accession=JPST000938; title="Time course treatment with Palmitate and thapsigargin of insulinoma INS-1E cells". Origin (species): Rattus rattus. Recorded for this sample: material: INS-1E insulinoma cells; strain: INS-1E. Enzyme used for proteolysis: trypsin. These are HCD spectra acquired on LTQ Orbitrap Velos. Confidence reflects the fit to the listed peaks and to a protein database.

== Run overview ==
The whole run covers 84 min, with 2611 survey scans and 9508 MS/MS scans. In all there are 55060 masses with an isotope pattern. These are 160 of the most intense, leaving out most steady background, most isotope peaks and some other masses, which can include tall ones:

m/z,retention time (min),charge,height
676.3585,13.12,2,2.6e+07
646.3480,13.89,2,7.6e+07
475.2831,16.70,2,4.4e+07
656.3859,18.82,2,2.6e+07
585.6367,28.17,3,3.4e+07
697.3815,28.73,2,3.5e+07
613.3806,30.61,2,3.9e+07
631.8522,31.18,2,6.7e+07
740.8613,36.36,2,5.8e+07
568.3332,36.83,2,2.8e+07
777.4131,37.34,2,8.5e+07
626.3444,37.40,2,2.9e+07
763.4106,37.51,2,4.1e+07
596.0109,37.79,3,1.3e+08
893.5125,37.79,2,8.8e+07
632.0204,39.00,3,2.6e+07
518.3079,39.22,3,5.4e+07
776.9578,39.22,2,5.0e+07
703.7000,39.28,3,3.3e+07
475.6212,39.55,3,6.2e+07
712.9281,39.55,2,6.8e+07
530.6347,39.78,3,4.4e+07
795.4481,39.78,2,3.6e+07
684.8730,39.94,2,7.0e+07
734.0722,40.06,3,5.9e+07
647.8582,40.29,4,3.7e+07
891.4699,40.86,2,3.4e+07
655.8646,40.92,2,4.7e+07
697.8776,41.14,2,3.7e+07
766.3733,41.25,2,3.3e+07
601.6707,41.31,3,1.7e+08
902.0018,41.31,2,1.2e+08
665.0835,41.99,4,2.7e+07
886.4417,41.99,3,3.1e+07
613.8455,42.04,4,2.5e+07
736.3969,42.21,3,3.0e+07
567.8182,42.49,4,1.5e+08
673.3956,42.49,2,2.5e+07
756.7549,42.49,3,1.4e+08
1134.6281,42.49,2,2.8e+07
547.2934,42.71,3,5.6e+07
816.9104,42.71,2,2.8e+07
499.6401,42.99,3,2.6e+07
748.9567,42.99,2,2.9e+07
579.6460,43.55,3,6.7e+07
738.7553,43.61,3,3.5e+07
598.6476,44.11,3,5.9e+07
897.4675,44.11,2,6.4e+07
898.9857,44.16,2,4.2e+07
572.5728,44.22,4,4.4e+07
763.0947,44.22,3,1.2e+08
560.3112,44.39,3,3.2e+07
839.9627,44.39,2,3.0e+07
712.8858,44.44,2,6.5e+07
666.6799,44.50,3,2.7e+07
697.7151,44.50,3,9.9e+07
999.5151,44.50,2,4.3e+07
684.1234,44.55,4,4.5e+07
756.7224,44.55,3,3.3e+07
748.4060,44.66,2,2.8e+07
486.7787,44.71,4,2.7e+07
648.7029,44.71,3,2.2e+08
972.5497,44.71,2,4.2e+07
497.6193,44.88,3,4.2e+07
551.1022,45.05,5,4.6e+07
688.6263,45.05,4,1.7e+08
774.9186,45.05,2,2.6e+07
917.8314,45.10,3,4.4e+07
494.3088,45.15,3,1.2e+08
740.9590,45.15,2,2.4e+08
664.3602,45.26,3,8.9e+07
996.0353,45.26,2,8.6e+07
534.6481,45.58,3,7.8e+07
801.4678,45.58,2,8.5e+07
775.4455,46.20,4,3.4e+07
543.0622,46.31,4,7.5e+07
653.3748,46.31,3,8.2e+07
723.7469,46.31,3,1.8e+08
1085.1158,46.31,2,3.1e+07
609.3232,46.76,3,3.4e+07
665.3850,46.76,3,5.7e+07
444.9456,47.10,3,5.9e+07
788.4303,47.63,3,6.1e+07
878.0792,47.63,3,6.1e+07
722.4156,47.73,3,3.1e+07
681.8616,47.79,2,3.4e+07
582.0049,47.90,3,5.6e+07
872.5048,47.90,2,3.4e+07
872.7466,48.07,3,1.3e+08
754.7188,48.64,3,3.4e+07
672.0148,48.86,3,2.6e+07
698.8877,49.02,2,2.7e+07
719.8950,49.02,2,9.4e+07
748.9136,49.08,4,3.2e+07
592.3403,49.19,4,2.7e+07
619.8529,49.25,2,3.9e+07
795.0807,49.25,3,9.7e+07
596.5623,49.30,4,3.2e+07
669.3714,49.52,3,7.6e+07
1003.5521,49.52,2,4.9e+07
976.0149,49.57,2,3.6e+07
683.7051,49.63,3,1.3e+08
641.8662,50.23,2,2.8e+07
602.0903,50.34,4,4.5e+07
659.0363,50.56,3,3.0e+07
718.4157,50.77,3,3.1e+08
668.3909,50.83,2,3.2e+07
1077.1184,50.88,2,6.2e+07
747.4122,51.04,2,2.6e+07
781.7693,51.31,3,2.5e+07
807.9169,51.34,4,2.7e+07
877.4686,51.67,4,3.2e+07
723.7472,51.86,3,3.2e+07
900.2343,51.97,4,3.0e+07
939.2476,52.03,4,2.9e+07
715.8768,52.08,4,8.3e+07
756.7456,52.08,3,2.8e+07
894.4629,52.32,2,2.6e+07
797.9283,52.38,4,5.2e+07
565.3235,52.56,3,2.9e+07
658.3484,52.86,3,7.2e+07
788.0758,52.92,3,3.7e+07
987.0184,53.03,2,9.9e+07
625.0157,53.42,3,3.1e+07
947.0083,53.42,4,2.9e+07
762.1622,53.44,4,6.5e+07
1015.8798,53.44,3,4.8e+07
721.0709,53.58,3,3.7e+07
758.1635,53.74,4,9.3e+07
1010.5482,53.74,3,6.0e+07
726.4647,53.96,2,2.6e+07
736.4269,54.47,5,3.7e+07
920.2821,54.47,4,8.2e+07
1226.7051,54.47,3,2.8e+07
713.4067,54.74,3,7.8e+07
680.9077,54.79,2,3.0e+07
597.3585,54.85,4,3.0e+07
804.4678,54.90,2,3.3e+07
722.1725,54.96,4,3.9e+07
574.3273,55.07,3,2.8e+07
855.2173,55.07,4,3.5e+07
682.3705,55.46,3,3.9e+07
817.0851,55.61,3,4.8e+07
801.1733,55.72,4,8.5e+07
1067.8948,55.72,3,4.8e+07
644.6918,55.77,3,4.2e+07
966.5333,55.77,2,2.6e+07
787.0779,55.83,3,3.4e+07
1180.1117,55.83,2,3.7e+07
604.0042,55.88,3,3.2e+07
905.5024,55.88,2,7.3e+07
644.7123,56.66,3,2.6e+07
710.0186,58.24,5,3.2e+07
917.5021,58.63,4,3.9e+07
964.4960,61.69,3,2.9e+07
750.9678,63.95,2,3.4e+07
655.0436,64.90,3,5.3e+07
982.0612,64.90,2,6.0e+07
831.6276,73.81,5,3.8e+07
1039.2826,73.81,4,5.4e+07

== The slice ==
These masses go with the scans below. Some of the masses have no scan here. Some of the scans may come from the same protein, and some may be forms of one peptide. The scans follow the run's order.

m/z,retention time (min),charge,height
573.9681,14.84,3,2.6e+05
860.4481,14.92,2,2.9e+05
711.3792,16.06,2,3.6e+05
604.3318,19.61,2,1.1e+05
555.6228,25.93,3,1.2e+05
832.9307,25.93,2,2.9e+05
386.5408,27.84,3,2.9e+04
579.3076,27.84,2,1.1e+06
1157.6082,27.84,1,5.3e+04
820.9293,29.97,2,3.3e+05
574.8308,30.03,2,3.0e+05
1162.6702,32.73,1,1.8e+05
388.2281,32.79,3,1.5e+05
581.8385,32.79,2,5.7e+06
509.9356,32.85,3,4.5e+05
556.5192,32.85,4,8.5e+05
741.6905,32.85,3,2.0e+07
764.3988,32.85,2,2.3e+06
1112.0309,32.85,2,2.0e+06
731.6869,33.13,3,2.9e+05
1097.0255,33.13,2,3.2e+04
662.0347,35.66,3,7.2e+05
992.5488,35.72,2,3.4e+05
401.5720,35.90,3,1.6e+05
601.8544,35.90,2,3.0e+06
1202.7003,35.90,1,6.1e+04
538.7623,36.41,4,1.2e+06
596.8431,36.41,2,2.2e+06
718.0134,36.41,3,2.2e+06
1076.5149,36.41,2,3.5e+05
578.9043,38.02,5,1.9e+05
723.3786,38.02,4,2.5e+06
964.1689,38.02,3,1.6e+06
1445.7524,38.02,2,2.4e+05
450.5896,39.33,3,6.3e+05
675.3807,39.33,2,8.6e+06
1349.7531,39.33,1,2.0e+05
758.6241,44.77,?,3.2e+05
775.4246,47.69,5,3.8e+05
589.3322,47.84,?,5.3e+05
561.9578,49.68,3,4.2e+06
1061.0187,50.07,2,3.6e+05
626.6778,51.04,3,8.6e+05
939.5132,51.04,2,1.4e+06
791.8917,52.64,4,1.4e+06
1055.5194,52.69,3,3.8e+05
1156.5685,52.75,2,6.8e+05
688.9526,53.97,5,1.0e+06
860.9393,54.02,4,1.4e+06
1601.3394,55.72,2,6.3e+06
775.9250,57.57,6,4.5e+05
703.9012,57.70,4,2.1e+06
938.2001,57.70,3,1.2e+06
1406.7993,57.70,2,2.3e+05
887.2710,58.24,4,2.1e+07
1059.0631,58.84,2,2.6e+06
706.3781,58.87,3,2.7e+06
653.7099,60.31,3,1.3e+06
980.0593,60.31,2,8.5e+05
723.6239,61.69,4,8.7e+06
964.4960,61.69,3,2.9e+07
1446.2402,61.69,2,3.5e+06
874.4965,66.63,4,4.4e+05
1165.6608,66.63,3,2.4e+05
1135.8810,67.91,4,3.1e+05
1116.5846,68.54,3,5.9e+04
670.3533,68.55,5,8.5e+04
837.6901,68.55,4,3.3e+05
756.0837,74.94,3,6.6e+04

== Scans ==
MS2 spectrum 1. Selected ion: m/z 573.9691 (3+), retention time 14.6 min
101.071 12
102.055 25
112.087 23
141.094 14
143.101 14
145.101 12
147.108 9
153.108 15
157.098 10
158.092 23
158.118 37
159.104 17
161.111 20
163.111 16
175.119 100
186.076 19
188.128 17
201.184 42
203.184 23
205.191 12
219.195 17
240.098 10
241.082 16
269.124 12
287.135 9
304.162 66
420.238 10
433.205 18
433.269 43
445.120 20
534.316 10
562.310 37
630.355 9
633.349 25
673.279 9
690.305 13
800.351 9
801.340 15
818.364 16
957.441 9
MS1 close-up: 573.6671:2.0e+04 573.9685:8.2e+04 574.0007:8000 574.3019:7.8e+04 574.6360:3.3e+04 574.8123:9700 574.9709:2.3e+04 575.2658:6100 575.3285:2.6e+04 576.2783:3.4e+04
Sequence: (+304.21)-QEALRQQEEER (near certain, 99%)
Protein: Complexin-2 (Cplx2, P84087, Rattus norvegicus)
Fragment assignments:
imm(Q) 101.071
imm(E) 102.055
imm(R-NH3) 112.087
y1-NH3 158.092
y1 175.119
y2-NH3 287.135
y2 304.162
y3 433.205
b1 433.269
a2 534.316
b2 562.310
b3 633.349
y5-NH3 673.279
y5 690.305
y6-H2O 800.351
y6-NH3 801.340
y6 818.364
y7-NH3 957.441

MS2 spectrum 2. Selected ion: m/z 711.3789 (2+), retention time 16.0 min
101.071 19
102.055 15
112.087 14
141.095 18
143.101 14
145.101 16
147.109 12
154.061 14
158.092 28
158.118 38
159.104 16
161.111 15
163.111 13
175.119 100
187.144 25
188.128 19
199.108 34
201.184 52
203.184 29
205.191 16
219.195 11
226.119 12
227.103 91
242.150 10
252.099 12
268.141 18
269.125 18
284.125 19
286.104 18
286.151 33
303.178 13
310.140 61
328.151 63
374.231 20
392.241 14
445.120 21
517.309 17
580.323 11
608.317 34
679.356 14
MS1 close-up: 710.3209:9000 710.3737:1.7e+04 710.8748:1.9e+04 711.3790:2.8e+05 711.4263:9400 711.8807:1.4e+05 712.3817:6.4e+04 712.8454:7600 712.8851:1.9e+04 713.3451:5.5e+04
Sequence: (+304.21)-SSEAPETLQR (near certain, 99%)
Protein: Threonine--tRNA ligase, mitochondrial (Tars2, Q68FW7, Rattus norvegicus)
Fragment assignments:
imm(Q) 101.071
imm(E) 102.055
imm(R-NH3) 112.087
y1-NH3 158.092
y1 175.119
y2-NH3 286.151
y2 303.178
int. PET-H2O 310.140
int. PET 328.151
b1 392.241
y4 517.309
a3 580.323
b3 608.317
b4 679.356

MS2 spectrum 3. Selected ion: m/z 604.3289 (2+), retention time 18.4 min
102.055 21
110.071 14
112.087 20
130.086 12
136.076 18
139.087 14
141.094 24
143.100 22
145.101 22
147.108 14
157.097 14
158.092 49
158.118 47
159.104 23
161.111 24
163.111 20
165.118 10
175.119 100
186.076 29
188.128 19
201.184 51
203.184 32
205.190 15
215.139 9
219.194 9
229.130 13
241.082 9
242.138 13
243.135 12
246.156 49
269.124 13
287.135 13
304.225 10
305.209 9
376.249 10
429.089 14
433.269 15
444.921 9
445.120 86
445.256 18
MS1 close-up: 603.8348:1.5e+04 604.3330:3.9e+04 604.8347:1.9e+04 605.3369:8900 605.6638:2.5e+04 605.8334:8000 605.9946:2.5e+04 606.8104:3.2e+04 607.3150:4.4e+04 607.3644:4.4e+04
Sequence: (+304.21)-QSALEEAR (very likely, 85%); or (+304.21)-QENREAR as its M+1 isotope (long shot, 5%)
Another sequence also explains some of the peaks.
Protein: SPARC-related modular calcium binding protein 1 (Smoc1, Q6IE50, Rattus norvegicus)
Fragment assignments (best match):
imm(E) 102.055
imm(R-NH3) 112.087
y1-NH3 158.092
y1 175.119
y2-NH3 229.130
y2 246.156
whole tag 305.209
b1 433.269

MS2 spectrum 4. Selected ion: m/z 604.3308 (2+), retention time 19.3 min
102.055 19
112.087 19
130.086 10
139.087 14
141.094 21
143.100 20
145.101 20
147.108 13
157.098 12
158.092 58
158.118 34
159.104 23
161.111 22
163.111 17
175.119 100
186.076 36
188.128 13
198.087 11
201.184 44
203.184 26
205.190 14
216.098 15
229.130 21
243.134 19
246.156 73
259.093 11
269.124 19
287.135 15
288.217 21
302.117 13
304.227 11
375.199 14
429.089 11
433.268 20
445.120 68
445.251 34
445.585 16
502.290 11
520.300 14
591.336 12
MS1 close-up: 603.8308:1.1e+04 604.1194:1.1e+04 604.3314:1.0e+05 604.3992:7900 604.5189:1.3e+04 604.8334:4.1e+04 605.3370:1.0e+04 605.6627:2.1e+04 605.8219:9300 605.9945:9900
The same precursor as scan 3. Shared peaks include scan 3's b1, y1 and y2.
Sequence: (+304.21)-QSALEEAR (near certain, 99%)
Protein: SPARC-related modular calcium binding protein 1 (Smoc1, Q6IE50, Rattus norvegicus)
Fragment assignments:
imm(E) 102.055
imm(R-NH3) 112.087
y1-NH3 158.092
y1 175.119
y2-NH3 229.130
y2 246.156
y3 375.199
b1 433.268
b2-H2O 502.290
b2 520.300
b3 591.336

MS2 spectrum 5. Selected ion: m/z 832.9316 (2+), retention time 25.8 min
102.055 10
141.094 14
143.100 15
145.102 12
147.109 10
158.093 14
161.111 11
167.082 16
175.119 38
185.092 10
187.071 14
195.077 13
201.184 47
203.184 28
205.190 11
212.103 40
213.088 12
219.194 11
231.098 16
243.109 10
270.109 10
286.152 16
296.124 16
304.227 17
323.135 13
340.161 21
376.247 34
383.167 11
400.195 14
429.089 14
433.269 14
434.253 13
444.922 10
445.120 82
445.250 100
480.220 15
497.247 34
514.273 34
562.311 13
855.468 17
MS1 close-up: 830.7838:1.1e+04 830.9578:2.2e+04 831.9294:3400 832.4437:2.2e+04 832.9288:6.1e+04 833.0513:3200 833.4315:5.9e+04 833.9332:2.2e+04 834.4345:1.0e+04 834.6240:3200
Sequence: (+304.21)-AGEM(+15.99)TEVLPNQR (near certain, 99%)
Protein: SEC14-like protein 2 (Sec14l2, Q99MS0, Rattus norvegicus)
Fragment assignments:
imm(E) 102.055
y1-NH3 158.093
y1 175.119
y2-NH3 286.152
int. PNQ 340.161
b1 376.247
y3-NH3 400.195
b2 433.269
y4-NH3 497.247
y4 514.273
b3 562.311
y7 855.468

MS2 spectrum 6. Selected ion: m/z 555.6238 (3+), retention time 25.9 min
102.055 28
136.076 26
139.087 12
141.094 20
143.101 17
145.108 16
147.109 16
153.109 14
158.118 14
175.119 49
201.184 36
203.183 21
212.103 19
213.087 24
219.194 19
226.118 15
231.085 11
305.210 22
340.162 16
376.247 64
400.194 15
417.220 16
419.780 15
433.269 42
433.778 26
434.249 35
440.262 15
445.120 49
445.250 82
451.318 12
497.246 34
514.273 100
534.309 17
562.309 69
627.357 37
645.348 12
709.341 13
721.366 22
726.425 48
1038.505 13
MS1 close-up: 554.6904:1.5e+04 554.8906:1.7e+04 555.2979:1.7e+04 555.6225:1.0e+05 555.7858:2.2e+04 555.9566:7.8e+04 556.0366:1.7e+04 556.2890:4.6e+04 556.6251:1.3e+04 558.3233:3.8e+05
The same neutral mass as scan 5, in a different charge state and at about the same time. Recurring here: scan 5's b1, b2, b3, y1 and y4.
Sequence: (+304.21)-AGEM(+15.99)TEVLPNQR (near certain, 99%)
Protein: SEC14-like protein 2 (Sec14l2, Q99MS0, Rattus norvegicus)
Fragment assignments:
imm(E) 102.055
y1 175.119
int. PN 212.103
whole tag 305.210
int. PNQ 340.162
b1 376.247
y3-NH3 400.194
y3 417.220
b2 433.269
y4-NH3 497.246
y4 514.273
b3 562.309
y5 627.357
b4-CH4SO 645.348
b4 709.341
y6 726.425
b7 1038.505

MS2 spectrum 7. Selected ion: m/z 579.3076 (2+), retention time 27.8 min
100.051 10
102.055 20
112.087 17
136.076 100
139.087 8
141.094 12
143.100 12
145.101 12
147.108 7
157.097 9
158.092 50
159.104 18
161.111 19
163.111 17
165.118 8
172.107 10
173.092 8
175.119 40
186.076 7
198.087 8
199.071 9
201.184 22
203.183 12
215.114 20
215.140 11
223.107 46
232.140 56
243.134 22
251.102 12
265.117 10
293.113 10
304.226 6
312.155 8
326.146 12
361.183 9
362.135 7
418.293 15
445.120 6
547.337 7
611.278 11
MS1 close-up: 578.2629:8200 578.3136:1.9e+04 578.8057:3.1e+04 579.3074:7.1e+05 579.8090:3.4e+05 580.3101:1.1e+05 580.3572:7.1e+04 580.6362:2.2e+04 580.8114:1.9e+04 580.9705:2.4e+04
Sequence: (+304.21)-IESYEGR (near certain, 99%)
Protein: STARD3 N-terminal like (Stard3nl, Q5U205, Rattus norvegicus)
Fragment assignments:
imm(E) 102.055
imm(R-NH3) 112.087
imm(Y) 136.076
y1-NH3 158.092
y1 175.119
y2-NH3 215.114
int. SY-CO 223.107
y2 232.140
int. SY 251.102
int. YE-CO 265.117
int. YE 293.113
y3 361.183
b1 418.293
b2 547.337
y5 611.278

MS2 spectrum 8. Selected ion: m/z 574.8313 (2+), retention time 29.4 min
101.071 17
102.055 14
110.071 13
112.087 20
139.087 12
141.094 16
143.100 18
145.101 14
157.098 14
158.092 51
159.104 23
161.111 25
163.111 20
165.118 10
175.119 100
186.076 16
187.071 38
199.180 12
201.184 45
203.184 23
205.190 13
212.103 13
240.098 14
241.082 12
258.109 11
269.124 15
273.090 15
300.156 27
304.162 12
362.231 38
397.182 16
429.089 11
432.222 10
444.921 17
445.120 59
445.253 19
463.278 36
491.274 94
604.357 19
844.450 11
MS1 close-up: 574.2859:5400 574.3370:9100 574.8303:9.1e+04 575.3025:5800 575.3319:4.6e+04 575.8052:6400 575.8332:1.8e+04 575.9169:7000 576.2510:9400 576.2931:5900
Sequence: (+304.21)-GELLQER (toss-up, 50%); or (+304.21)-GELIQER (toss-up, 50%)
I/L variants: identical fragment masses.
Protein: phosphatidate phosphatase (Lpin2, A0A0G2JY62, Rattus norvegicus)
Fragment assignments (best match):
imm(Q) 101.071
imm(E) 102.055
imm(R-NH3) 112.087
y1-NH3 158.092
y1 175.119
y2 304.162
b1 362.231
y3 432.222
a2 463.278
b2 491.274
b3 604.357

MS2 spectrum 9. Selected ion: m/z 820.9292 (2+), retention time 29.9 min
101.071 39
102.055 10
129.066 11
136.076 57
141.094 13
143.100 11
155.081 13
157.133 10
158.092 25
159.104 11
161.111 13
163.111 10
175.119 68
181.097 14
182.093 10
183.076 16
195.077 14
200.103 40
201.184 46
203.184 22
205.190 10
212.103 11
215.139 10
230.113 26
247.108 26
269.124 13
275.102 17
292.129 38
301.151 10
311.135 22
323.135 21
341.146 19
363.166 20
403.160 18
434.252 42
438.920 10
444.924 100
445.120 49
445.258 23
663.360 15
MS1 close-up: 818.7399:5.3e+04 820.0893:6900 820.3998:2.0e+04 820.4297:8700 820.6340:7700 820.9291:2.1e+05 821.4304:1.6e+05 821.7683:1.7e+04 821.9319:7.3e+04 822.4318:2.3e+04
Sequence: (+304.21)-ETQAQYQALER (very likely, 90%)
Protein: Neurabin-2 (Ppp1r9b, O35274, Rattus norvegicus)
Fragment assignments:
imm(Q) 101.071
imm(E) 102.055
imm(Y) 136.076
y1-NH3 158.092
y1 175.119
int. TQA 301.151
int. AQY 363.166
b1 434.252
b3 663.360

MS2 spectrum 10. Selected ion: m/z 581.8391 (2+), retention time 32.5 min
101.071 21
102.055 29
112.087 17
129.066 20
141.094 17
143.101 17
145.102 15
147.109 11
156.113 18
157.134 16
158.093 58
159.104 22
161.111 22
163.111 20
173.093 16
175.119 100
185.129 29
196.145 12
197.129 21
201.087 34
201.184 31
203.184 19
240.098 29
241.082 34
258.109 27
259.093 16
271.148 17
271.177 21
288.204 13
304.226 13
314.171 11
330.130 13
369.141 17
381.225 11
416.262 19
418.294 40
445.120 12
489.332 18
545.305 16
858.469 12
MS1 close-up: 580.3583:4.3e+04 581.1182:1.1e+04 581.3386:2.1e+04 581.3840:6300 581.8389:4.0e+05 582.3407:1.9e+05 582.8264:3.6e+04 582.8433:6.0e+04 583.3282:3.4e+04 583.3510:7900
Sequence: (+304.21)-LAEEQLR (near certain, 99%)
Protein: RNA helicase (Dhx38, D4A321, Rattus norvegicus)
Fragment assignments:
imm(Q) 101.071
imm(E) 102.055
imm(R-NH3) 112.087
y1-NH3 158.093
y1 175.119
y2-NH3 271.177
y2 288.204
int. AEE 330.130
y3 416.262
b1 418.294
b2 489.332
y4 545.305

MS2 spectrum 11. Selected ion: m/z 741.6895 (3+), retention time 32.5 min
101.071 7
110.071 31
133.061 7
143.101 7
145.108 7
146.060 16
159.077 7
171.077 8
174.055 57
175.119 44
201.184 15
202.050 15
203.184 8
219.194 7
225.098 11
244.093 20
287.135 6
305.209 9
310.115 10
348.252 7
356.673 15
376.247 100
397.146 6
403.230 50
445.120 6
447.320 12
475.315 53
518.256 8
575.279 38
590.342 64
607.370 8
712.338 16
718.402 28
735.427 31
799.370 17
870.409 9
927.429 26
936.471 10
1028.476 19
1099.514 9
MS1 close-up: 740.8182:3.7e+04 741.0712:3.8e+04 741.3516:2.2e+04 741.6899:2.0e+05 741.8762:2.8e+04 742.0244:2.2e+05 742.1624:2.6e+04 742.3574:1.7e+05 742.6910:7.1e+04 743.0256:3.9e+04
Sequence: (+304.21)-AVDQW(+31.99)STATGASHGDVER (very likely, 90%)
Protein: Galectin-3-binding protein (Lgals3bp, O70513, Rattus norvegicus)
Fragment assignments:
imm(Q) 101.071
imm(H) 110.071
int. TG 159.077
y1 175.119
int. SH 225.098
int. DQ 244.093
y2-NH3 287.135
whole tag 305.209
int. HGD 310.115
a1 348.252
y6++ 356.673
b1 376.247
int. SHGD 397.146
y3 403.230
a2 447.320
b2 475.315
y4 518.256
y5 575.279
b3 590.342
y6 712.338
b4 718.402
y7 799.370
y8 870.409
y9 927.429
b5 936.471
y10 1028.476
y11 1099.514

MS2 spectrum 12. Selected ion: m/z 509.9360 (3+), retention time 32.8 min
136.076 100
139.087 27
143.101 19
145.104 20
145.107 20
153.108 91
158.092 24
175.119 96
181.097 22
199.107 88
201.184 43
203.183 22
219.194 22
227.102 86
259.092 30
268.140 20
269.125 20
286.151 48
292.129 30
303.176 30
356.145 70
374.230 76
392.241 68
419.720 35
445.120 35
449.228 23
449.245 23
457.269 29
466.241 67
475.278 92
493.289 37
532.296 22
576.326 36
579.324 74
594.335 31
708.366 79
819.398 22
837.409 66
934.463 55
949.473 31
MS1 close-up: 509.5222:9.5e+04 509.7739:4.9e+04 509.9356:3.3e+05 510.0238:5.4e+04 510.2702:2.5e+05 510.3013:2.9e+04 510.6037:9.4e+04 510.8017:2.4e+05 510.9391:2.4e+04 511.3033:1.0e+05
Sequence: (+304.21)-STTPEELYQR (near certain, 99%)
Protein: NBAS subunit of NRZ tethering complex (Nbas, F1M0U5, Rattus norvegicus)
Fragment assignments:
imm(Y) 136.076
y1-NH3 158.092
y1 175.119
int. TP-H2O 181.097
int. TP 199.107
int. PE 227.102
int. EE 259.092
y2-NH3 286.151
int. YQ 292.129
y2 303.176
int. PEE 356.145
b1 392.241
y3 466.241
b2-H2O 475.278
b2 493.289
b3-H2O 576.326
y4 579.324
b3 594.335
y5 708.366
y6-H2O 819.398
y6 837.409
y7 934.463
b6 949.473

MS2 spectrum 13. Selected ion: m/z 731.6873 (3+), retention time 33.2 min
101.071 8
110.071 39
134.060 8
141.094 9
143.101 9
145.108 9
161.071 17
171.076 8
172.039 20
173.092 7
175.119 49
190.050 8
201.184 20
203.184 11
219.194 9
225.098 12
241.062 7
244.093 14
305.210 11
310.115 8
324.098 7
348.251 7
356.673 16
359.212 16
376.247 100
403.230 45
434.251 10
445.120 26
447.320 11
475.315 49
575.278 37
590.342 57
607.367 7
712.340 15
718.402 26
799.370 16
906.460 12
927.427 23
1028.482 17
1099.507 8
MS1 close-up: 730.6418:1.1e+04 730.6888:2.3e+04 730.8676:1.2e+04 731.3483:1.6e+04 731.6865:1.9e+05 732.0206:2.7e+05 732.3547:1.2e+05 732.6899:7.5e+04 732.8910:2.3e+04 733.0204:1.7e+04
Sequence: (+304.21)-AVDQWSTATGASHGDVER as its M+2 isotope (very likely, 85%)
Protein: Galectin-3-binding protein (Lgals3bp, O70513, Rattus norvegicus)
Fragment assignments:
imm(Q) 101.071
imm(H) 110.071
int. TA 173.092
y1 175.119
int. SH 225.098
int. DQ 244.093
whole tag 305.210
int. HGD 310.115
a1 348.251
y6++ 356.673
b1 376.247
y3 403.230
a2 447.320
b2 475.315
y5 575.278
b3 590.342
y6 712.340
b4 718.402
y7 799.370
y9 927.427
y10 1028.482
y11 1099.507

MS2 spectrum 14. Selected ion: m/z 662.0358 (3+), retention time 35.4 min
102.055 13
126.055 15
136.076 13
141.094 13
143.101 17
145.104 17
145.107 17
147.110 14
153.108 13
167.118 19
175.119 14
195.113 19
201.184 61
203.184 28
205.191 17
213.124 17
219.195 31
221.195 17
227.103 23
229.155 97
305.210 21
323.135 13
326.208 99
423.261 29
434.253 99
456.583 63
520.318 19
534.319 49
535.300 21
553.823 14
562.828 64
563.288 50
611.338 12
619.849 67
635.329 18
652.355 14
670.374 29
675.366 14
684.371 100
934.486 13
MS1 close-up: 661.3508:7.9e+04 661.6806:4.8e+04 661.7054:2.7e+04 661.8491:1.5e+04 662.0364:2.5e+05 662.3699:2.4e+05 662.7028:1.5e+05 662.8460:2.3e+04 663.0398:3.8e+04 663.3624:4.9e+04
Sequence: (+304.21)-ESNK(+304.21)GNEPPPPPL (near certain, 99%)
Protein: E3 ubiquitin-protein ligase KCMF1 (Kcmf1, B2RZ97, Rattus norvegicus)
Fragment assignments:
imm(E) 102.055
int. PP-CO 167.118
int. PP 195.113
int. EP 227.103
y2 229.155
whole tag 305.210
y3 326.208
y4 423.261
b1 434.253
y5 520.318
b4++ 534.319
b5-H2O++ 553.823
b5++ 562.828
b6-NH3++ 611.338
b6++ 619.849
b3 635.329
b7++ 684.371

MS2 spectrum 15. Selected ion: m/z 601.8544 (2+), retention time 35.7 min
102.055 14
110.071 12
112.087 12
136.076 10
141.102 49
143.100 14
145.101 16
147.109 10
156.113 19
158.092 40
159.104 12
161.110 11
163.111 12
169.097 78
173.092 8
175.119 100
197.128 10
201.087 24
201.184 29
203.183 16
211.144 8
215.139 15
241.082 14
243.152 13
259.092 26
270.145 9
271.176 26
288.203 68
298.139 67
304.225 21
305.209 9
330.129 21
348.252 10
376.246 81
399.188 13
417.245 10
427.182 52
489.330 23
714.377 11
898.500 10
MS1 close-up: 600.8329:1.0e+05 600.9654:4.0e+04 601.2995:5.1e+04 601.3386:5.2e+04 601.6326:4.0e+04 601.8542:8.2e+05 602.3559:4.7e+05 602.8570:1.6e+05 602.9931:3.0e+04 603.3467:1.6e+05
Sequence: (+304.21)-ALPAEEIR (near certain, 99%)
Protein: ATPase WRNIP1 (Wrnip1, Q8CG07, Rattus norvegicus)
Fragment assignments:
imm(E) 102.055
imm(R-NH3) 112.087
y1-NH3 158.092
y1 175.119
y2-NH3 271.176
y2 288.203
int. PAE 298.139
whole tag 305.209
int. AEE 330.129
a1 348.252
b1 376.246
y3 417.245
int. PAEE 427.182
b2 489.330
y6 714.377

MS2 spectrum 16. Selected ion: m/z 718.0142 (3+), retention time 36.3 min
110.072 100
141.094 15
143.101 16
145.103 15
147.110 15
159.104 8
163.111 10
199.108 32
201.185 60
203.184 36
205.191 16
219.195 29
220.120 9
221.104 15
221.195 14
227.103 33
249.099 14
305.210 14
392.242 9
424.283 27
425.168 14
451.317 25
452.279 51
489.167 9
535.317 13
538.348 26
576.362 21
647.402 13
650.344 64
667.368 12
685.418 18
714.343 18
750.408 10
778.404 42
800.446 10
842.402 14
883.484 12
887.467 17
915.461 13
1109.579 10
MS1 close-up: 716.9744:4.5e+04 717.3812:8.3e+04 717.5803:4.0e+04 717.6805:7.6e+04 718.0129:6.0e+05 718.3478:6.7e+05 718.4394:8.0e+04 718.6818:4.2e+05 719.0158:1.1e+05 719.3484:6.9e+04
Sequence: (+304.21)-FM(+15.99)DQHPEM(+15.99)DFSK(+304.21) (near certain, 99%)
Protein: Nuclear migration protein nudC (Nudc, Q63525, Rattus norvegicus)
Fragment assignments:
imm(H) 110.072
whole tag 305.210
a1 424.283
y1 451.317
b1 452.279
int. PEM(+15.99)D 489.167
b2-CH4SO 535.317
y2 538.348
b3-CH4SO 650.344
y3 685.418
b3 714.343
b4-CH4SO 778.404
y4 800.446
b4 842.402
y5-CH4SO 883.484
b5-CH4SO 915.461
y7-CH4SO 1109.579

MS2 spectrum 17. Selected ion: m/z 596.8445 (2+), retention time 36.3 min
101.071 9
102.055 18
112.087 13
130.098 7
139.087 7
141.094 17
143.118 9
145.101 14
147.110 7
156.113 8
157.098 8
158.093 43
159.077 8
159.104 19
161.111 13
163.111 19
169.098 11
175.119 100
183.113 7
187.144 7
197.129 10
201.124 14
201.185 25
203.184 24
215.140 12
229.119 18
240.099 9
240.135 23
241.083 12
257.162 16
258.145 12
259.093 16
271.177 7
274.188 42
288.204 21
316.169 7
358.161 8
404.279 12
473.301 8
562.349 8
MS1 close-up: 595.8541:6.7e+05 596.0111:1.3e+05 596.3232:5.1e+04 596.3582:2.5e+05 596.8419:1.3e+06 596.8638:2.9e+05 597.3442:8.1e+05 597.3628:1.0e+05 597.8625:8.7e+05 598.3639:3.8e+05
Sequence: (+304.21)-VSAVEEVR (near certain, 99%)
Protein: Nondiscriminating glutamyl-tRNA synthetase EARS2, mitochondrial (Ears2, M0RAI4, Rattus norvegicus)
Fragment assignments:
imm(E) 102.055
imm(R-NH3) 112.087
y1-NH3 158.093
y1 175.119
int. SAV-H2O 240.135
y2-NH3 257.162
int. SAV 258.145
y2 274.188
y5++ 316.169
int. VEE 358.161
b1 404.279
b2-H2O 473.301
b3 562.349

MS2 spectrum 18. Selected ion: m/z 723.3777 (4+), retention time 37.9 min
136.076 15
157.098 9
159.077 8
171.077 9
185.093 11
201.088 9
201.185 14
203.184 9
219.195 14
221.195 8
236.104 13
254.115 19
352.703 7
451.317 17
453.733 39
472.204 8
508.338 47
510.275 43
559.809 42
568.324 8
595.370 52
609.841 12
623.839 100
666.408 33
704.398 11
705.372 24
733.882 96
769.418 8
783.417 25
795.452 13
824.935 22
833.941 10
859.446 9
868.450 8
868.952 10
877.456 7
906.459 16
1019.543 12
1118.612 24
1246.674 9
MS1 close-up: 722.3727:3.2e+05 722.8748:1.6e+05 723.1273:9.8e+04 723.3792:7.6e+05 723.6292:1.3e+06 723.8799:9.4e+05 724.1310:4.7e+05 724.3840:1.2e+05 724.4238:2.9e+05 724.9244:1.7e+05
Sequence: (+304.21)-RQDSDLVQYGVTSPSSAEASGK(+304.21) (near certain, 99%)
Protein: Chromobox 8 (Cbx8, A6HL67, Rattus norvegicus)
Fragment assignments:
imm(Y) 136.076
int. GV 157.098
int. SA 159.077
int. SP 185.093
int. AE 201.088
b3++ 352.703
y1 451.317
b5++ 453.733
int. PSSAE 472.204
y2 508.338
b6++ 510.275
b7++ 559.809
y3 595.370
b8++ 623.839
y4 666.408
b3 704.398
b9++ 705.372
b10++ 733.882
b11++ 783.417
y5 795.452
b12-H2O++ 824.935
b12++ 833.941
b13-H2O++ 868.450
b13-H2O++ iso1 868.952
b13++ 877.456
b5 906.459
b6 1019.543
b7 1118.612
b8 1246.674

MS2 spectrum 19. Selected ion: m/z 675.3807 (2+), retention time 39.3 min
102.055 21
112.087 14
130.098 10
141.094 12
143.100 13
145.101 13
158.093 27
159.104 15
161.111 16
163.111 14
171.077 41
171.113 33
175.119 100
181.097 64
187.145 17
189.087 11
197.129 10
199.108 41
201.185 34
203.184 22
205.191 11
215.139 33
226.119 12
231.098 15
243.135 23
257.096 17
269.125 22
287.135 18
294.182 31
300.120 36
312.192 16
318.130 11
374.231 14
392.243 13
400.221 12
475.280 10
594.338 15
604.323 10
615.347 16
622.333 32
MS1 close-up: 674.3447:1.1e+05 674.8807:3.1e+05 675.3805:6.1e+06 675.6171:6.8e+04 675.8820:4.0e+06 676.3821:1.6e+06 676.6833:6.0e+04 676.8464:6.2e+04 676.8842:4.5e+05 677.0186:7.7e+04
Sequence: (+304.21)-STELPTLER (near certain, 99%)
Protein: Threonine--tRNA ligase, mitochondrial (Tars2, Q68FW7, Rattus norvegicus)
Fragment assignments:
imm(E) 102.055
imm(R-NH3) 112.087
y1-NH3 158.093
y1 175.119
y2-NH3 287.135
int. LPT-H2O 294.182
int. LPT 312.192
b1 392.243
y3-NH3 400.221
b2-H2O 475.280
a3 594.338
b3-H2O 604.323
y5 615.347
b3 622.333

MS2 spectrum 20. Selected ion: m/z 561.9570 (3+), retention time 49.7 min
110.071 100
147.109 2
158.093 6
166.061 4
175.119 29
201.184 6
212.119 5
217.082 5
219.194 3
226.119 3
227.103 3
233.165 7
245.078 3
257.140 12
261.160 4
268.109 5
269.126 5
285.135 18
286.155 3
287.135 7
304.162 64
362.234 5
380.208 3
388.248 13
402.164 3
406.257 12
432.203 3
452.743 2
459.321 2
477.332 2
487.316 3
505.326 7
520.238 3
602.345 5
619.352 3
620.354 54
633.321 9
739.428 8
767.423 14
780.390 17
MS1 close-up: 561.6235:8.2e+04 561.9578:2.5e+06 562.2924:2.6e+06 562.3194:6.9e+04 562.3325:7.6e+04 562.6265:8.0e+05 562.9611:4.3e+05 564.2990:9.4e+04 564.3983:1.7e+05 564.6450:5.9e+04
Sequence: (+304.21)-TVDFHFLTDER (near certain, 99%)
Protein: TPX2, microtubule-associated protein homolog (Xenopus laevis) (Predicted), isoform CRA_a (Tpx2, A6KHR8, Rattus norvegicus)
Fragment assignments:
imm(H) 110.071
y1-NH3 158.093
y1 175.119
int. TD 217.082
int. FL-CO 233.165
int. DE 245.078
int. FH-CO 257.140
int. FL 261.160
int. FH 285.135
y2-H2O 286.155
y2-NH3 287.135
y2 304.162
y3-NH3 402.164
b1 406.257
int. FHF 432.203
b5++ 452.743
a2 477.332
b2-H2O 487.316
b2 505.326
y4 520.238
b3-H2O 602.345
b3 620.354
y5 633.321
a4 739.428
b4 767.423
y6 780.390

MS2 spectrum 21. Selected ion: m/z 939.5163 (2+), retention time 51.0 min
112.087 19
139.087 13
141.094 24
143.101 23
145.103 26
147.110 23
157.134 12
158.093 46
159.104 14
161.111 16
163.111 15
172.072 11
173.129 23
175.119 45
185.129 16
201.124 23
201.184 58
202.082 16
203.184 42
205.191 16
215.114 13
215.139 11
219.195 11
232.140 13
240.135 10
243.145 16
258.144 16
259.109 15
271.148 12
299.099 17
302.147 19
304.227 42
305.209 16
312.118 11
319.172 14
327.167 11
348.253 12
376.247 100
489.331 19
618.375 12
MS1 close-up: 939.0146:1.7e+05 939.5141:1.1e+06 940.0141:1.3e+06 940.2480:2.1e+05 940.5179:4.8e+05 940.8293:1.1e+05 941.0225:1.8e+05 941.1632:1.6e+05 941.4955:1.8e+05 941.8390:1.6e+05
Sequence: (+304.21)-ALEEAGNSGILSLSGR (very likely, 90%)
Protein: Leucine rich repeats and calponin homology domain containing 2 (Lrch2, A0ABK0LZI9, Rattus norvegicus)
Fragment assignments:
imm(R-NH3) 112.087
y1-NH3 158.093
y1 175.119
y2-NH3 215.114
y2 232.140
int. SGI-H2O 240.135
int. SGI 258.144
y3-NH3 302.147
whole tag 305.209
y3 319.172
a1 348.253
b1 376.247
b2 489.331
b3 618.375

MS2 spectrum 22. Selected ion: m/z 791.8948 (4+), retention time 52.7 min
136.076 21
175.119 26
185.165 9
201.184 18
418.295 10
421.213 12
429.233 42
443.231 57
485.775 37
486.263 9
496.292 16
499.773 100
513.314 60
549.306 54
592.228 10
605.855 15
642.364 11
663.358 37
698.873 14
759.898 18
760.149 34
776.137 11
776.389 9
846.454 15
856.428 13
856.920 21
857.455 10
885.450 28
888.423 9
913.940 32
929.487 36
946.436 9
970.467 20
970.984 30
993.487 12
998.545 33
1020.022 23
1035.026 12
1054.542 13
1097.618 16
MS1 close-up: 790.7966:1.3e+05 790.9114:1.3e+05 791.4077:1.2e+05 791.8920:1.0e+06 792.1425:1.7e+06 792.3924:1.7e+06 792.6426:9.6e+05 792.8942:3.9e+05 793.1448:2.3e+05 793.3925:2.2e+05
Sequence: (+304.21)-RC(+57.02)TYLVLDEADRM(+15.99)LDM(+15.99)GFEPQIR (very likely, 90%)
Protein: RNA helicase (Ddx17, A6HSS3, Rattus norvegicus)
Fragment assignments:
imm(Y) 136.076
y1 175.119
b4++ 443.231
y4-NH3 496.292
b5++ 499.773
y4 513.314
b6++ 549.306
b7++ 605.855
y5 642.364
b8++ 663.358
y7 846.454
a4 857.455
b4 885.450
y8-CH4SO 929.487
y8 993.487
b5 998.545
b14-H2O++ 1020.022
b6 1097.618

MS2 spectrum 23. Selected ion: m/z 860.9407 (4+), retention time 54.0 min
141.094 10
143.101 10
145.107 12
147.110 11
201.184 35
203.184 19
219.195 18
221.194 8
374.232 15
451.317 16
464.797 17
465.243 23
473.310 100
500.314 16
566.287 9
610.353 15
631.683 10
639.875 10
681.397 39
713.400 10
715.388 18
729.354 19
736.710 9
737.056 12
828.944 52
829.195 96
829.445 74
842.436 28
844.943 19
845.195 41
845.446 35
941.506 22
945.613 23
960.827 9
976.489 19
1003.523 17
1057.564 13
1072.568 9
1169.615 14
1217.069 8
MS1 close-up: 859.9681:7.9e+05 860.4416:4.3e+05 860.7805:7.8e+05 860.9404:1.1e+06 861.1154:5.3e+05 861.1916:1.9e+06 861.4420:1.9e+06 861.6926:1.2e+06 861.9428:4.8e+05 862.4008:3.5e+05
Sequence: (+304.21)-C(+57.02)TYLVLDEADRM(+15.99)LDM(+15.99)GFEPQIRK(+304.21) (very likely, 90%)
Protein: RNA helicase (Ddx17, A6HSS3, Rattus norvegicus)
Fragment assignments:
y1 451.317
y5-NH3++ 464.797
b1 465.243
y5++ 473.310
b2 566.287
y8++ 639.875
y9-CH4SO++ 681.397
y9++ 713.400
b3 729.354
b4 842.436
precursor-CH4SO++++ 844.943
precursor-CH4SO++++ iso1 845.195
precursor-CH4SO++++ iso2 845.446
b5 941.506
y5 945.613
b7 1169.615

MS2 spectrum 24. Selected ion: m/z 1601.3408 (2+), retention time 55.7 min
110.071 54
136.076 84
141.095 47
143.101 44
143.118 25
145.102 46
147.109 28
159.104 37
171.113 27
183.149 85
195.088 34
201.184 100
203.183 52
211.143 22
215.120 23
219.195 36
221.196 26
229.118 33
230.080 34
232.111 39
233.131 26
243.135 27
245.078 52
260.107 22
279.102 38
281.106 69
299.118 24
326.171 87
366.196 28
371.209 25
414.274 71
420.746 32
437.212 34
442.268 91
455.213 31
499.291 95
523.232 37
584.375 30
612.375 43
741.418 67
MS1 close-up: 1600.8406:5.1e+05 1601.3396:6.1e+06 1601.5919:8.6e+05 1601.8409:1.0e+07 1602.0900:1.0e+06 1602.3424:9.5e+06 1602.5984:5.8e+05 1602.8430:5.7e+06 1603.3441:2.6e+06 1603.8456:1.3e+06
Sequence: (+304.21)-HGLEVIYM(+15.99)IEPIDEYC(+57.02)VQQLK(+304.21) (toss-up, 60%)
Protein: Heat shock protein HSP 90-alpha (Hsp90aa1, P82995, Rattus norvegicus), if the peptide is right
Fragment assignments:
imm(H) 110.071
imm(Y) 136.076
int. PID 326.171
a1 414.274
b1 442.268
int. EPID 455.213
b2 499.291
a3 584.375
b3 612.375
b4 741.418

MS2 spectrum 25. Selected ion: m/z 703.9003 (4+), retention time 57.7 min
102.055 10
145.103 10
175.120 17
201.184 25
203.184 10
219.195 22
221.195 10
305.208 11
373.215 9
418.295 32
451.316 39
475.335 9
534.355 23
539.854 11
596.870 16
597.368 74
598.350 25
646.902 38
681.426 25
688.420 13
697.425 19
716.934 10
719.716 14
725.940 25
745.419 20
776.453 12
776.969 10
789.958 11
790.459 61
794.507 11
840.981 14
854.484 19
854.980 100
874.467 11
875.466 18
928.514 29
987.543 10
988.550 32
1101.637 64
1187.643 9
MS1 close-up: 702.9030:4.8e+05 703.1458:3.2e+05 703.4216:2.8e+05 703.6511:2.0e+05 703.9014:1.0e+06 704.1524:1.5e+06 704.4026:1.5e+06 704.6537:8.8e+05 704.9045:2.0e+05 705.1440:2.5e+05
Sequence: (+304.21)-K(+304.21)VLEDVTGEEFVLFM(+15.99)K(+304.21) (near certain, 99%)
Protein: Apoptosis inhibitor 5 (Api5, B1WC49, Rattus norvegicus)
Fragment assignments:
imm(E) 102.055
whole tag 305.208
y3++ 373.215
y1 451.316
b3++ 475.335
y2-CH4SO 534.355
b4++ 539.854
b5++ 597.368
y2 598.350
b6++ 646.902
y3-CH4SO 681.426
b7-H2O++ 688.420
b7++ 697.425
b8-H2O++ 716.934
b8++ 725.940
y3 745.419
b9++ 790.459
y4-CH4SO 794.507
b10++ 854.980
b11++ 928.514

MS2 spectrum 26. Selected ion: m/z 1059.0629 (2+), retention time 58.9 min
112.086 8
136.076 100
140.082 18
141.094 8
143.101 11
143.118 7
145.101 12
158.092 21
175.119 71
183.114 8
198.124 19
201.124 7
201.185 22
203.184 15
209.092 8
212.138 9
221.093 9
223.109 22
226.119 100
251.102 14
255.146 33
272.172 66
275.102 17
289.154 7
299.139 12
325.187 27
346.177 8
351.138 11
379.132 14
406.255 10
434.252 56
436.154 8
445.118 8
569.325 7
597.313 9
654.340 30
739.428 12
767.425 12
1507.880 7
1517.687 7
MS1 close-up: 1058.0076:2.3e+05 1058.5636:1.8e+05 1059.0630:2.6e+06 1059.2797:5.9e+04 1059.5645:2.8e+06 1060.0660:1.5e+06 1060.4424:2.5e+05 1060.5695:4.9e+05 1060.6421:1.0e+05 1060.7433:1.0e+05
Sequence: (+304.21)-EYGLLSYYVPQVEPR (very likely, 90%)
Protein: Small ribosomal subunit protein mS40 (Mrps18b, F6Q5K7, Rattus norvegicus)
Fragment assignments:
imm(R-NH3) 112.086
imm(Y) 136.076
y1-NH3 158.092
y1 175.119
int. LS-H2O 183.114
int. PQ-CO 198.124
int. LS 201.124
int. YG 221.093
int. SY-CO 223.109
int. PQ 226.119
int. SY 251.102
y2-NH3 255.146
y2 272.172
int. VPQ 325.187
b1 434.252
a2 569.325
b2 597.313
b3 654.340
a4 739.428
b4 767.425

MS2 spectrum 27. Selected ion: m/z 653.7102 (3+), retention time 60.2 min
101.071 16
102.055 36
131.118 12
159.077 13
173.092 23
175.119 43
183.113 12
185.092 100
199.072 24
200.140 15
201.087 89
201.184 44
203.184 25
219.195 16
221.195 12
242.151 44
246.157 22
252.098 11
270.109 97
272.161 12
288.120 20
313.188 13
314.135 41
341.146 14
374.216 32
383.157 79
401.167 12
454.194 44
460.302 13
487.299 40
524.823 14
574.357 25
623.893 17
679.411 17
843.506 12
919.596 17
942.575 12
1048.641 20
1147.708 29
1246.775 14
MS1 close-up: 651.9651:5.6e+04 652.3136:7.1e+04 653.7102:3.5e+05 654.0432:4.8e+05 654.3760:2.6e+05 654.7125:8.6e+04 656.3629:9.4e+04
Sequence: (+42.01)-AAESALQVVEK(+304.21)LQAR (near certain, 99%)
Protein: Elongin-A (Eloa, Q63187, Rattus norvegicus)
Fragment assignments:
imm(Q) 101.071
imm(E) 102.055
int. SA 159.077
int. AE-CO 173.092
y1 175.119
b2 185.092
int. AE 201.087
int. LQ 242.151
y2 246.157
int. AES-H2O 270.109
int. SAL 272.161
int. AES 288.120
int. ALQ 313.188
b3 314.135
y3 374.216
b4-H2O 383.157
b4 401.167
b5-H2O 454.194
y5++ 460.302
y4 487.299
y6++ 524.823
y7++ 574.357
y8++ 623.893
y9-NH3++ 679.411
y5 919.596
y6 1048.641
y7 1147.708
y8 1246.775

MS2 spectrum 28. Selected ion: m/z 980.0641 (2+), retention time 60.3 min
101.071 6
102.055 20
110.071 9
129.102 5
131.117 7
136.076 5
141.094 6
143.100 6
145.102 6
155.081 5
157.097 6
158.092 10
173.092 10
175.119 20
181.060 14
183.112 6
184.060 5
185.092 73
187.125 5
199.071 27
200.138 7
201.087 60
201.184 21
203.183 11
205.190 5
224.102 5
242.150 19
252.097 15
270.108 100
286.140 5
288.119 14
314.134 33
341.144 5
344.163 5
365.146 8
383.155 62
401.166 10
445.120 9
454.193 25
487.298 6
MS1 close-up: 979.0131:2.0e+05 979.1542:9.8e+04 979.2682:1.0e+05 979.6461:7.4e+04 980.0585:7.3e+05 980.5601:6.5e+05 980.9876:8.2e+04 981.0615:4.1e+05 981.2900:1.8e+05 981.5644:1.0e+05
Same neutral mass as scan 27, in a different charge state and at about the same time. Shared peaks include scan 27's b2, b3, b4, y1 and y4.
Sequence: (+42.01)-AAESALQVVEK(+304.21)LQAR (very likely, 90%)
Protein: Elongin-A (Eloa, Q63187, Rattus norvegicus)
Fragment assignments:
imm(Q) 101.071
imm(E) 102.055
a2 157.097
y1-NH3 158.092
y1 175.119
b2 185.092
int. AES-H2O 270.108
a3 286.140
int. AES 288.119
b3 314.134
b4-H2O 383.155
b4 401.166
b5-H2O 454.193
y4 487.298

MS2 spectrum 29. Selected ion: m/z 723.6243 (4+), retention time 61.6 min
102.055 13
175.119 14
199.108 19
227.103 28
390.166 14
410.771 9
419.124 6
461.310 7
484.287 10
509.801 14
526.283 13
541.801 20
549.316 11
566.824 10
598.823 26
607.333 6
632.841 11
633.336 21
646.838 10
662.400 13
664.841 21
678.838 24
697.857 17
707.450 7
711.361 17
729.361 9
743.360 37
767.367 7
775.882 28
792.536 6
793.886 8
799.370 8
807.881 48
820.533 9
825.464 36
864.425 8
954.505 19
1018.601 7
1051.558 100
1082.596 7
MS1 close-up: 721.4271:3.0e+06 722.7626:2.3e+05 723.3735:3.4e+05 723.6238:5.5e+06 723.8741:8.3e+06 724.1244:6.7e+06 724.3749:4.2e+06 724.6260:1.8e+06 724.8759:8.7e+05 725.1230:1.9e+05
Sequence: (+304.21)-RVFIM(+15.99)DNC(+57.02)EELIPEYLNFIR (near certain, 99%)
Protein: Heat shock protein HSP 90-alpha (Hsp90aa1, P82995, Rattus norvegicus)
Fragment assignments:
imm(E) 102.055
y1 175.119
int. PE-CO 199.108
int. PE 227.103
int. PEY 390.166
b4++ 410.771
int. C(+57.02)EE 419.124
b1 461.310
b5++ 484.287
y8++ 526.283
b6++ 541.801
y4 549.316
b7++ 598.823
y5 662.400
b8++ 678.838
b3 707.450
b9++ 743.360
a4 792.536
b10-NH3++ 799.370
b10++ 807.881
b4 820.533
y6 825.464
b11++ 864.425
y7 954.505
b6-CH4SO 1018.601
y8 1051.558
b6 1082.596

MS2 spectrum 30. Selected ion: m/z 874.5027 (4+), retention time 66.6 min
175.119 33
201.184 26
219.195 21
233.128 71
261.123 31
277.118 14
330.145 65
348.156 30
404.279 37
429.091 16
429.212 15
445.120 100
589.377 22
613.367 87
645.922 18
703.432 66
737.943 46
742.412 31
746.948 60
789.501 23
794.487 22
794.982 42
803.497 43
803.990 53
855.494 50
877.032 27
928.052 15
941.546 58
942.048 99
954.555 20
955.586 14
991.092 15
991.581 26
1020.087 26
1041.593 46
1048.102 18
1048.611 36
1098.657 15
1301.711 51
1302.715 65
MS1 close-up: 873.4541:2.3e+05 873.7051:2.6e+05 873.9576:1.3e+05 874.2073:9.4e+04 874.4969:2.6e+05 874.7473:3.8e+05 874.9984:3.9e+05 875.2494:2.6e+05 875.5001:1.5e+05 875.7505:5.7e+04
Sequence: (+304.21)-VLK(+304.21)NNIDSIFEVGGVPYSVLEPVLER (very likely, 90%)
Protein: Elongin-A (Eloa, Q63187, Rattus norvegicus)
Fragment assignments:
y1 175.119
int. PY-CO 233.128
int. PY 261.123
int. FE 277.118
int. PYS-H2O 330.145
int. PYS 348.156
b1 404.279
b5++ 589.377
y5 613.367
b6++ 645.922
b7++ 703.432
b8-H2O++ 737.943
y6 742.412
b8++ 746.948
b9-H2O++ 794.487
b9-NH3++ 794.982
b9++ 803.497
b9++ iso1 803.990
y7 855.494
b10++ 877.032
b11++ 941.546
b11++ iso1 942.048
y8 954.555
b12++ 991.092
b12++ iso1 991.581
y9 1041.593
b14++ 1048.102
b14++ iso1 1048.611
y11 1301.711
y11 iso1 1302.715

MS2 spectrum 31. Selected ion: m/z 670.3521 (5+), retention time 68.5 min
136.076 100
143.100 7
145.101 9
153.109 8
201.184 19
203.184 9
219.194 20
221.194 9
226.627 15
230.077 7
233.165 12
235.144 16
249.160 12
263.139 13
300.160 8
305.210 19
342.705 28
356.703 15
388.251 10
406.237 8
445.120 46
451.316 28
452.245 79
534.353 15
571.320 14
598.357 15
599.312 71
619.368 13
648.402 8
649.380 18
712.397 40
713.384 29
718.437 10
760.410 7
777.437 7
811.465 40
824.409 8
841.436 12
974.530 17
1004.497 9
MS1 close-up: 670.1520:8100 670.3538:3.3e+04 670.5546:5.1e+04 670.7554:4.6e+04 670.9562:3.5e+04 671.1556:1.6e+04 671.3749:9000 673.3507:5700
Sequence: (+304.21)-M(+15.99)FIVYLADK(+304.21)VYDNFYQDM(+15.99)K(+304.21) (near certain, 99%)
Protein: Coxsackie virus and adenovirus receptor-like 1 (Cxadrl1, G3V9H2, Rattus norvegicus)
Fragment assignments:
imm(Y) 136.076
int. DN 230.077
int. VY-CO 235.144
int. VY 263.139
whole tag 305.210
y1 451.316
b1 452.245
y2-CH4SO 534.353
a2 571.320
y2 598.357
b2 599.312
int. ADK(+304.21) 619.368
b3-CH4SO 648.402
y3-CH4SO 649.380
b3 712.397
y3 713.384
int. ADK(+304.21)V 718.437
y4-CH4SO 777.437
b4 811.465
y4-NH3 824.409
y4 841.436
b5 974.530
y5 1004.497

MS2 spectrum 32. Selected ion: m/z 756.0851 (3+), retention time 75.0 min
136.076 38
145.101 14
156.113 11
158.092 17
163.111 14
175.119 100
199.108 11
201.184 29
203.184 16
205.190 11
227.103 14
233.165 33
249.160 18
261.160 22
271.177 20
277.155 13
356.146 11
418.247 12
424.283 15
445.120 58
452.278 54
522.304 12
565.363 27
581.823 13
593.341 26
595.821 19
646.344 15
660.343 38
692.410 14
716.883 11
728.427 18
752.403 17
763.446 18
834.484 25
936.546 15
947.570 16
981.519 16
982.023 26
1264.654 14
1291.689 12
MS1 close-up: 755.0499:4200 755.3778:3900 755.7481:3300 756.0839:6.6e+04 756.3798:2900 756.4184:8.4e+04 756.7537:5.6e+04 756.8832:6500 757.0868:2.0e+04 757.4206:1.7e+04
Sequence: (+304.21)-FIYITPEELAAVASFIR + a sodium ion in place of a proton (+21.982 Da) (site open) (very likely, 90%)
Protein: DDRGK domain-containing protein 1 (Ddrgk1, D3ZAS9, Rattus norvegicus)
Fragment assignments:
imm(Y) 136.076
y1-NH3 158.092
y1 175.119
int. TP 199.108
int. FI-CO 233.165
int. IY-CO 249.160
int. FI 261.160
y2-NH3 271.177
int. IY 277.155
y3-NH3 418.247
a1 424.283
b1 452.278
y4 522.304
b2 565.363
y5 593.341
y6 692.410
b3 728.427
y7 763.446
y8 834.484
y9 947.570

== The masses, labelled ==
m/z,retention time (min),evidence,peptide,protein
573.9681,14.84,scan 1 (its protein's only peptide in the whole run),(+304.21)-QEALRQQEEER,Cplx2 (rests on one peptide)
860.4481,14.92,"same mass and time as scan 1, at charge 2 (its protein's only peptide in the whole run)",(+304.21)-QEALRQQEEER,Cplx2 (rests on one peptide)
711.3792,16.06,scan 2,(+304.21)-SSEAPETLQR,Tars2
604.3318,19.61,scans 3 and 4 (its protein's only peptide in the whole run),(+304.21)-QSALEEAR,Smoc1 (rests on one peptide)
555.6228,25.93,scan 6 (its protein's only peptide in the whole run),(+304.21)-AGEM(+15.99)TEVLPNQR,Sec14l2 (rests on one peptide)
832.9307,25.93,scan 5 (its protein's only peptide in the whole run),(+304.21)-AGEM(+15.99)TEVLPNQR,Sec14l2 (rests on one peptide)
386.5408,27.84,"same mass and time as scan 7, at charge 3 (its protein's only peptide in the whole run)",(+304.21)-IESYEGR,Stard3nl (rests on one peptide)
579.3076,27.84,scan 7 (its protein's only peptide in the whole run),(+304.21)-IESYEGR,Stard3nl (rests on one peptide)
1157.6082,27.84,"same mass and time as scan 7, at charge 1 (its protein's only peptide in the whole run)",(+304.21)-IESYEGR,Stard3nl (rests on one peptide)
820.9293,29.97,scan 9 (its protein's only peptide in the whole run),(+304.21)-ETQAQYQALER,Ppp1r9b (rests on one peptide)
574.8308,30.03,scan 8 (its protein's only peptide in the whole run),(+304.21)-GELLQER (I or L uncertain),Lpin2 (rests on one peptide)
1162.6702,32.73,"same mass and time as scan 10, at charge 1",(+304.21)-LAEEQLR,Dhx38
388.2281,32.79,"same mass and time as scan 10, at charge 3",(+304.21)-LAEEQLR,Dhx38
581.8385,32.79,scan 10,(+304.21)-LAEEQLR,Dhx38
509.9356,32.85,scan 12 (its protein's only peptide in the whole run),(+304.21)-STTPEELYQR,Nbas (rests on one peptide)
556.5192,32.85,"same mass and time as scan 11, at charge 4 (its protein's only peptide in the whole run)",(+304.21)-AVDQW(+31.99)STATGASHGDVER,Lgals3bp (rests on one peptide)
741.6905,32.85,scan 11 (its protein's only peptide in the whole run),(+304.21)-AVDQW(+31.99)STATGASHGDVER,Lgals3bp (rests on one peptide)
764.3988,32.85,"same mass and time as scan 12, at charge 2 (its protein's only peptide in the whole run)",(+304.21)-STTPEELYQR,Nbas (rests on one peptide)
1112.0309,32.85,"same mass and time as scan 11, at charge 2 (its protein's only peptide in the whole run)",(+304.21)-AVDQW(+31.99)STATGASHGDVER,Lgals3bp (rests on one peptide)
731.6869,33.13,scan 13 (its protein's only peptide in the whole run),(+304.21)-AVDQWSTATGASHGDVER as its M+2 isotope,Lgals3bp (rests on one peptide)
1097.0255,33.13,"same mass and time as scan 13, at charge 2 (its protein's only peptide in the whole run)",(+304.21)-AVDQWSTATGASHGDVER as its M+2 isotope,Lgals3bp (rests on one peptide)
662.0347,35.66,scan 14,(+304.21)-ESNK(+304.21)GNEPPPPPL,Kcmf1
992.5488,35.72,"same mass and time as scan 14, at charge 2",(+304.21)-ESNK(+304.21)GNEPPPPPL,Kcmf1
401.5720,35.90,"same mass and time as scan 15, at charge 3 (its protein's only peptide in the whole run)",(+304.21)-ALPAEEIR,Wrnip1 (rests on one peptide)
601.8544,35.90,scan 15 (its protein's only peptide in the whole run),(+304.21)-ALPAEEIR,Wrnip1 (rests on one peptide)
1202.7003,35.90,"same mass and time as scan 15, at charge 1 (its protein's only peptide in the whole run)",(+304.21)-ALPAEEIR,Wrnip1 (rests on one peptide)
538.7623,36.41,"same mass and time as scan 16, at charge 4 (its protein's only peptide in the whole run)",(+304.21)-FM(+15.99)DQHPEM(+15.99)DFSK(+304.21),Nudc (rests on one peptide)
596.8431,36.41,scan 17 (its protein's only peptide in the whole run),(+304.21)-VSAVEEVR,Ears2 (rests on one peptide)
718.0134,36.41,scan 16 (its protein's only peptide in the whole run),(+304.21)-FM(+15.99)DQHPEM(+15.99)DFSK(+304.21),Nudc (rests on one peptide)
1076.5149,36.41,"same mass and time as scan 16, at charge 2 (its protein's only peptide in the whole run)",(+304.21)-FM(+15.99)DQHPEM(+15.99)DFSK(+304.21),Nudc (rests on one peptide)
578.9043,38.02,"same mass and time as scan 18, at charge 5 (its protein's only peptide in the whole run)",(+304.21)-RQDSDLVQYGVTSPSSAEASGK(+304.21),Cbx8 (rests on one peptide)
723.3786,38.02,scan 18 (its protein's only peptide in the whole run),(+304.21)-RQDSDLVQYGVTSPSSAEASGK(+304.21),Cbx8 (rests on one peptide)
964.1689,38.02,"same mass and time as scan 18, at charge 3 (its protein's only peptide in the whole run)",(+304.21)-RQDSDLVQYGVTSPSSAEASGK(+304.21),Cbx8 (rests on one peptide)
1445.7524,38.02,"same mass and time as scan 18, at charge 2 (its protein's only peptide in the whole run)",(+304.21)-RQDSDLVQYGVTSPSSAEASGK(+304.21),Cbx8 (rests on one peptide)
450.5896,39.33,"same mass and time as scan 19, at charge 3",(+304.21)-STELPTLER,Tars2
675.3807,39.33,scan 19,(+304.21)-STELPTLER,Tars2
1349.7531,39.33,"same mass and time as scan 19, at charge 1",(+304.21)-STELPTLER,Tars2
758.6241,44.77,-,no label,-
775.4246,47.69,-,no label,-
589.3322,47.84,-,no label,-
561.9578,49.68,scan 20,(+304.21)-TVDFHFLTDER,Tpx2
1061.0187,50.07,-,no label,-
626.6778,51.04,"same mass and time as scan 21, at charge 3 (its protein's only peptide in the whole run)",(+304.21)-ALEEAGNSGILSLSGR,Lrch2 (rests on one peptide)
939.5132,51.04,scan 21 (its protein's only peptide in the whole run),(+304.21)-ALEEAGNSGILSLSGR,Lrch2 (rests on one peptide)
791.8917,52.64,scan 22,(+304.21)-RC(+57.02)TYLVLDEADRM(+15.99)LDM(+15.99)GFEPQIR,Ddx17
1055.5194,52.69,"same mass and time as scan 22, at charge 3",(+304.21)-RC(+57.02)TYLVLDEADRM(+15.99)LDM(+15.99)GFEPQIR,Ddx17
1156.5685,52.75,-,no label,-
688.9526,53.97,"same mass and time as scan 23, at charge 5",(+304.21)-C(+57.02)TYLVLDEADRM(+15.99)LDM(+15.99)GFEPQIRK(+304.21),Ddx17
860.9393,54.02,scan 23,(+304.21)-C(+57.02)TYLVLDEADRM(+15.99)LDM(+15.99)GFEPQIRK(+304.21),Ddx17
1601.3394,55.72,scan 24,(+304.21)-HGLEVIYM(+15.99)IEPIDEYC(+57.02)VQQLK(+304.21) (uncertain),"Hsp90aa1, if the peptide is right"
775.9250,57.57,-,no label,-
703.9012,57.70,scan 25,(+304.21)-K(+304.21)VLEDVTGEEFVLFM(+15.99)K(+304.21),Api5
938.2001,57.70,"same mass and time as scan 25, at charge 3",(+304.21)-K(+304.21)VLEDVTGEEFVLFM(+15.99)K(+304.21),Api5
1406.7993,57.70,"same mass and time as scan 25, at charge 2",(+304.21)-K(+304.21)VLEDVTGEEFVLFM(+15.99)K(+304.21),Api5
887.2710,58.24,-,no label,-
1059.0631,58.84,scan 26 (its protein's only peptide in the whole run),(+304.21)-EYGLLSYYVPQVEPR,Mrps18b (rests on one peptide)
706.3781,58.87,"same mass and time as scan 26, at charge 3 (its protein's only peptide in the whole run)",(+304.21)-EYGLLSYYVPQVEPR,Mrps18b (rests on one peptide)
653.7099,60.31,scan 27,(+42.01)-AAESALQVVEK(+304.21)LQAR,Eloa
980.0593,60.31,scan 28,(+42.01)-AAESALQVVEK(+304.21)LQAR,Eloa
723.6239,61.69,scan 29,(+304.21)-RVFIM(+15.99)DNC(+57.02)EELIPEYLNFIR,Hsp90aa1
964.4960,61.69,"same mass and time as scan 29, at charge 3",(+304.21)-RVFIM(+15.99)DNC(+57.02)EELIPEYLNFIR,Hsp90aa1
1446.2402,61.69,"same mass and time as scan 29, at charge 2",(+304.21)-RVFIM(+15.99)DNC(+57.02)EELIPEYLNFIR,Hsp90aa1
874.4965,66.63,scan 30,(+304.21)-VLK(+304.21)NNIDSIFEVGGVPYSVLEPVLER,Eloa
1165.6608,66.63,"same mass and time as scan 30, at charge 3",(+304.21)-VLK(+304.21)NNIDSIFEVGGVPYSVLEPVLER,Eloa
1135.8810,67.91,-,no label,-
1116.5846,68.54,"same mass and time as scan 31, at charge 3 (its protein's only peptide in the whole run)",(+304.21)-M(+15.99)FIVYLADK(+304.21)VYDNFYQDM(+15.99)K(+304.21),Cxadrl1 (rests on one peptide)
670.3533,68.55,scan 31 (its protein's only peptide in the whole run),(+304.21)-M(+15.99)FIVYLADK(+304.21)VYDNFYQDM(+15.99)K(+304.21),Cxadrl1 (rests on one peptide)
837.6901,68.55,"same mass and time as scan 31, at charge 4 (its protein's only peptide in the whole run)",(+304.21)-M(+15.99)FIVYLADK(+304.21)VYDNFYQDM(+15.99)K(+304.21),Cxadrl1 (rests on one peptide)
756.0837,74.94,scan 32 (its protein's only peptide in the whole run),"(+304.21)-FIYITPEELAAVASFIR plus a sodium ion in place of a proton (+21.982 Da), site not determined",Ddrgk1 (rests on one peptide)

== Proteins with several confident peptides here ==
- Scans 2 and 19: 2 peptides of Threonine--tRNA ligase, mitochondrial (Tars2, Q68FW7, Rattus norvegicus). These scans cover residues 180-188 and 271-280 of its 723 residues.
- Scans 22 and 23: 2 peptides of RNA helicase (Ddx17, A6HSS3, Rattus norvegicus). These scans cover residues 239-262 of its 652 residues.
- Scans 27, 28 and 30: 2 peptides of Elongin-A (Eloa, Q63187, Rattus norvegicus). These scans cover residues 2-16 and 557-582 of its 773 residues.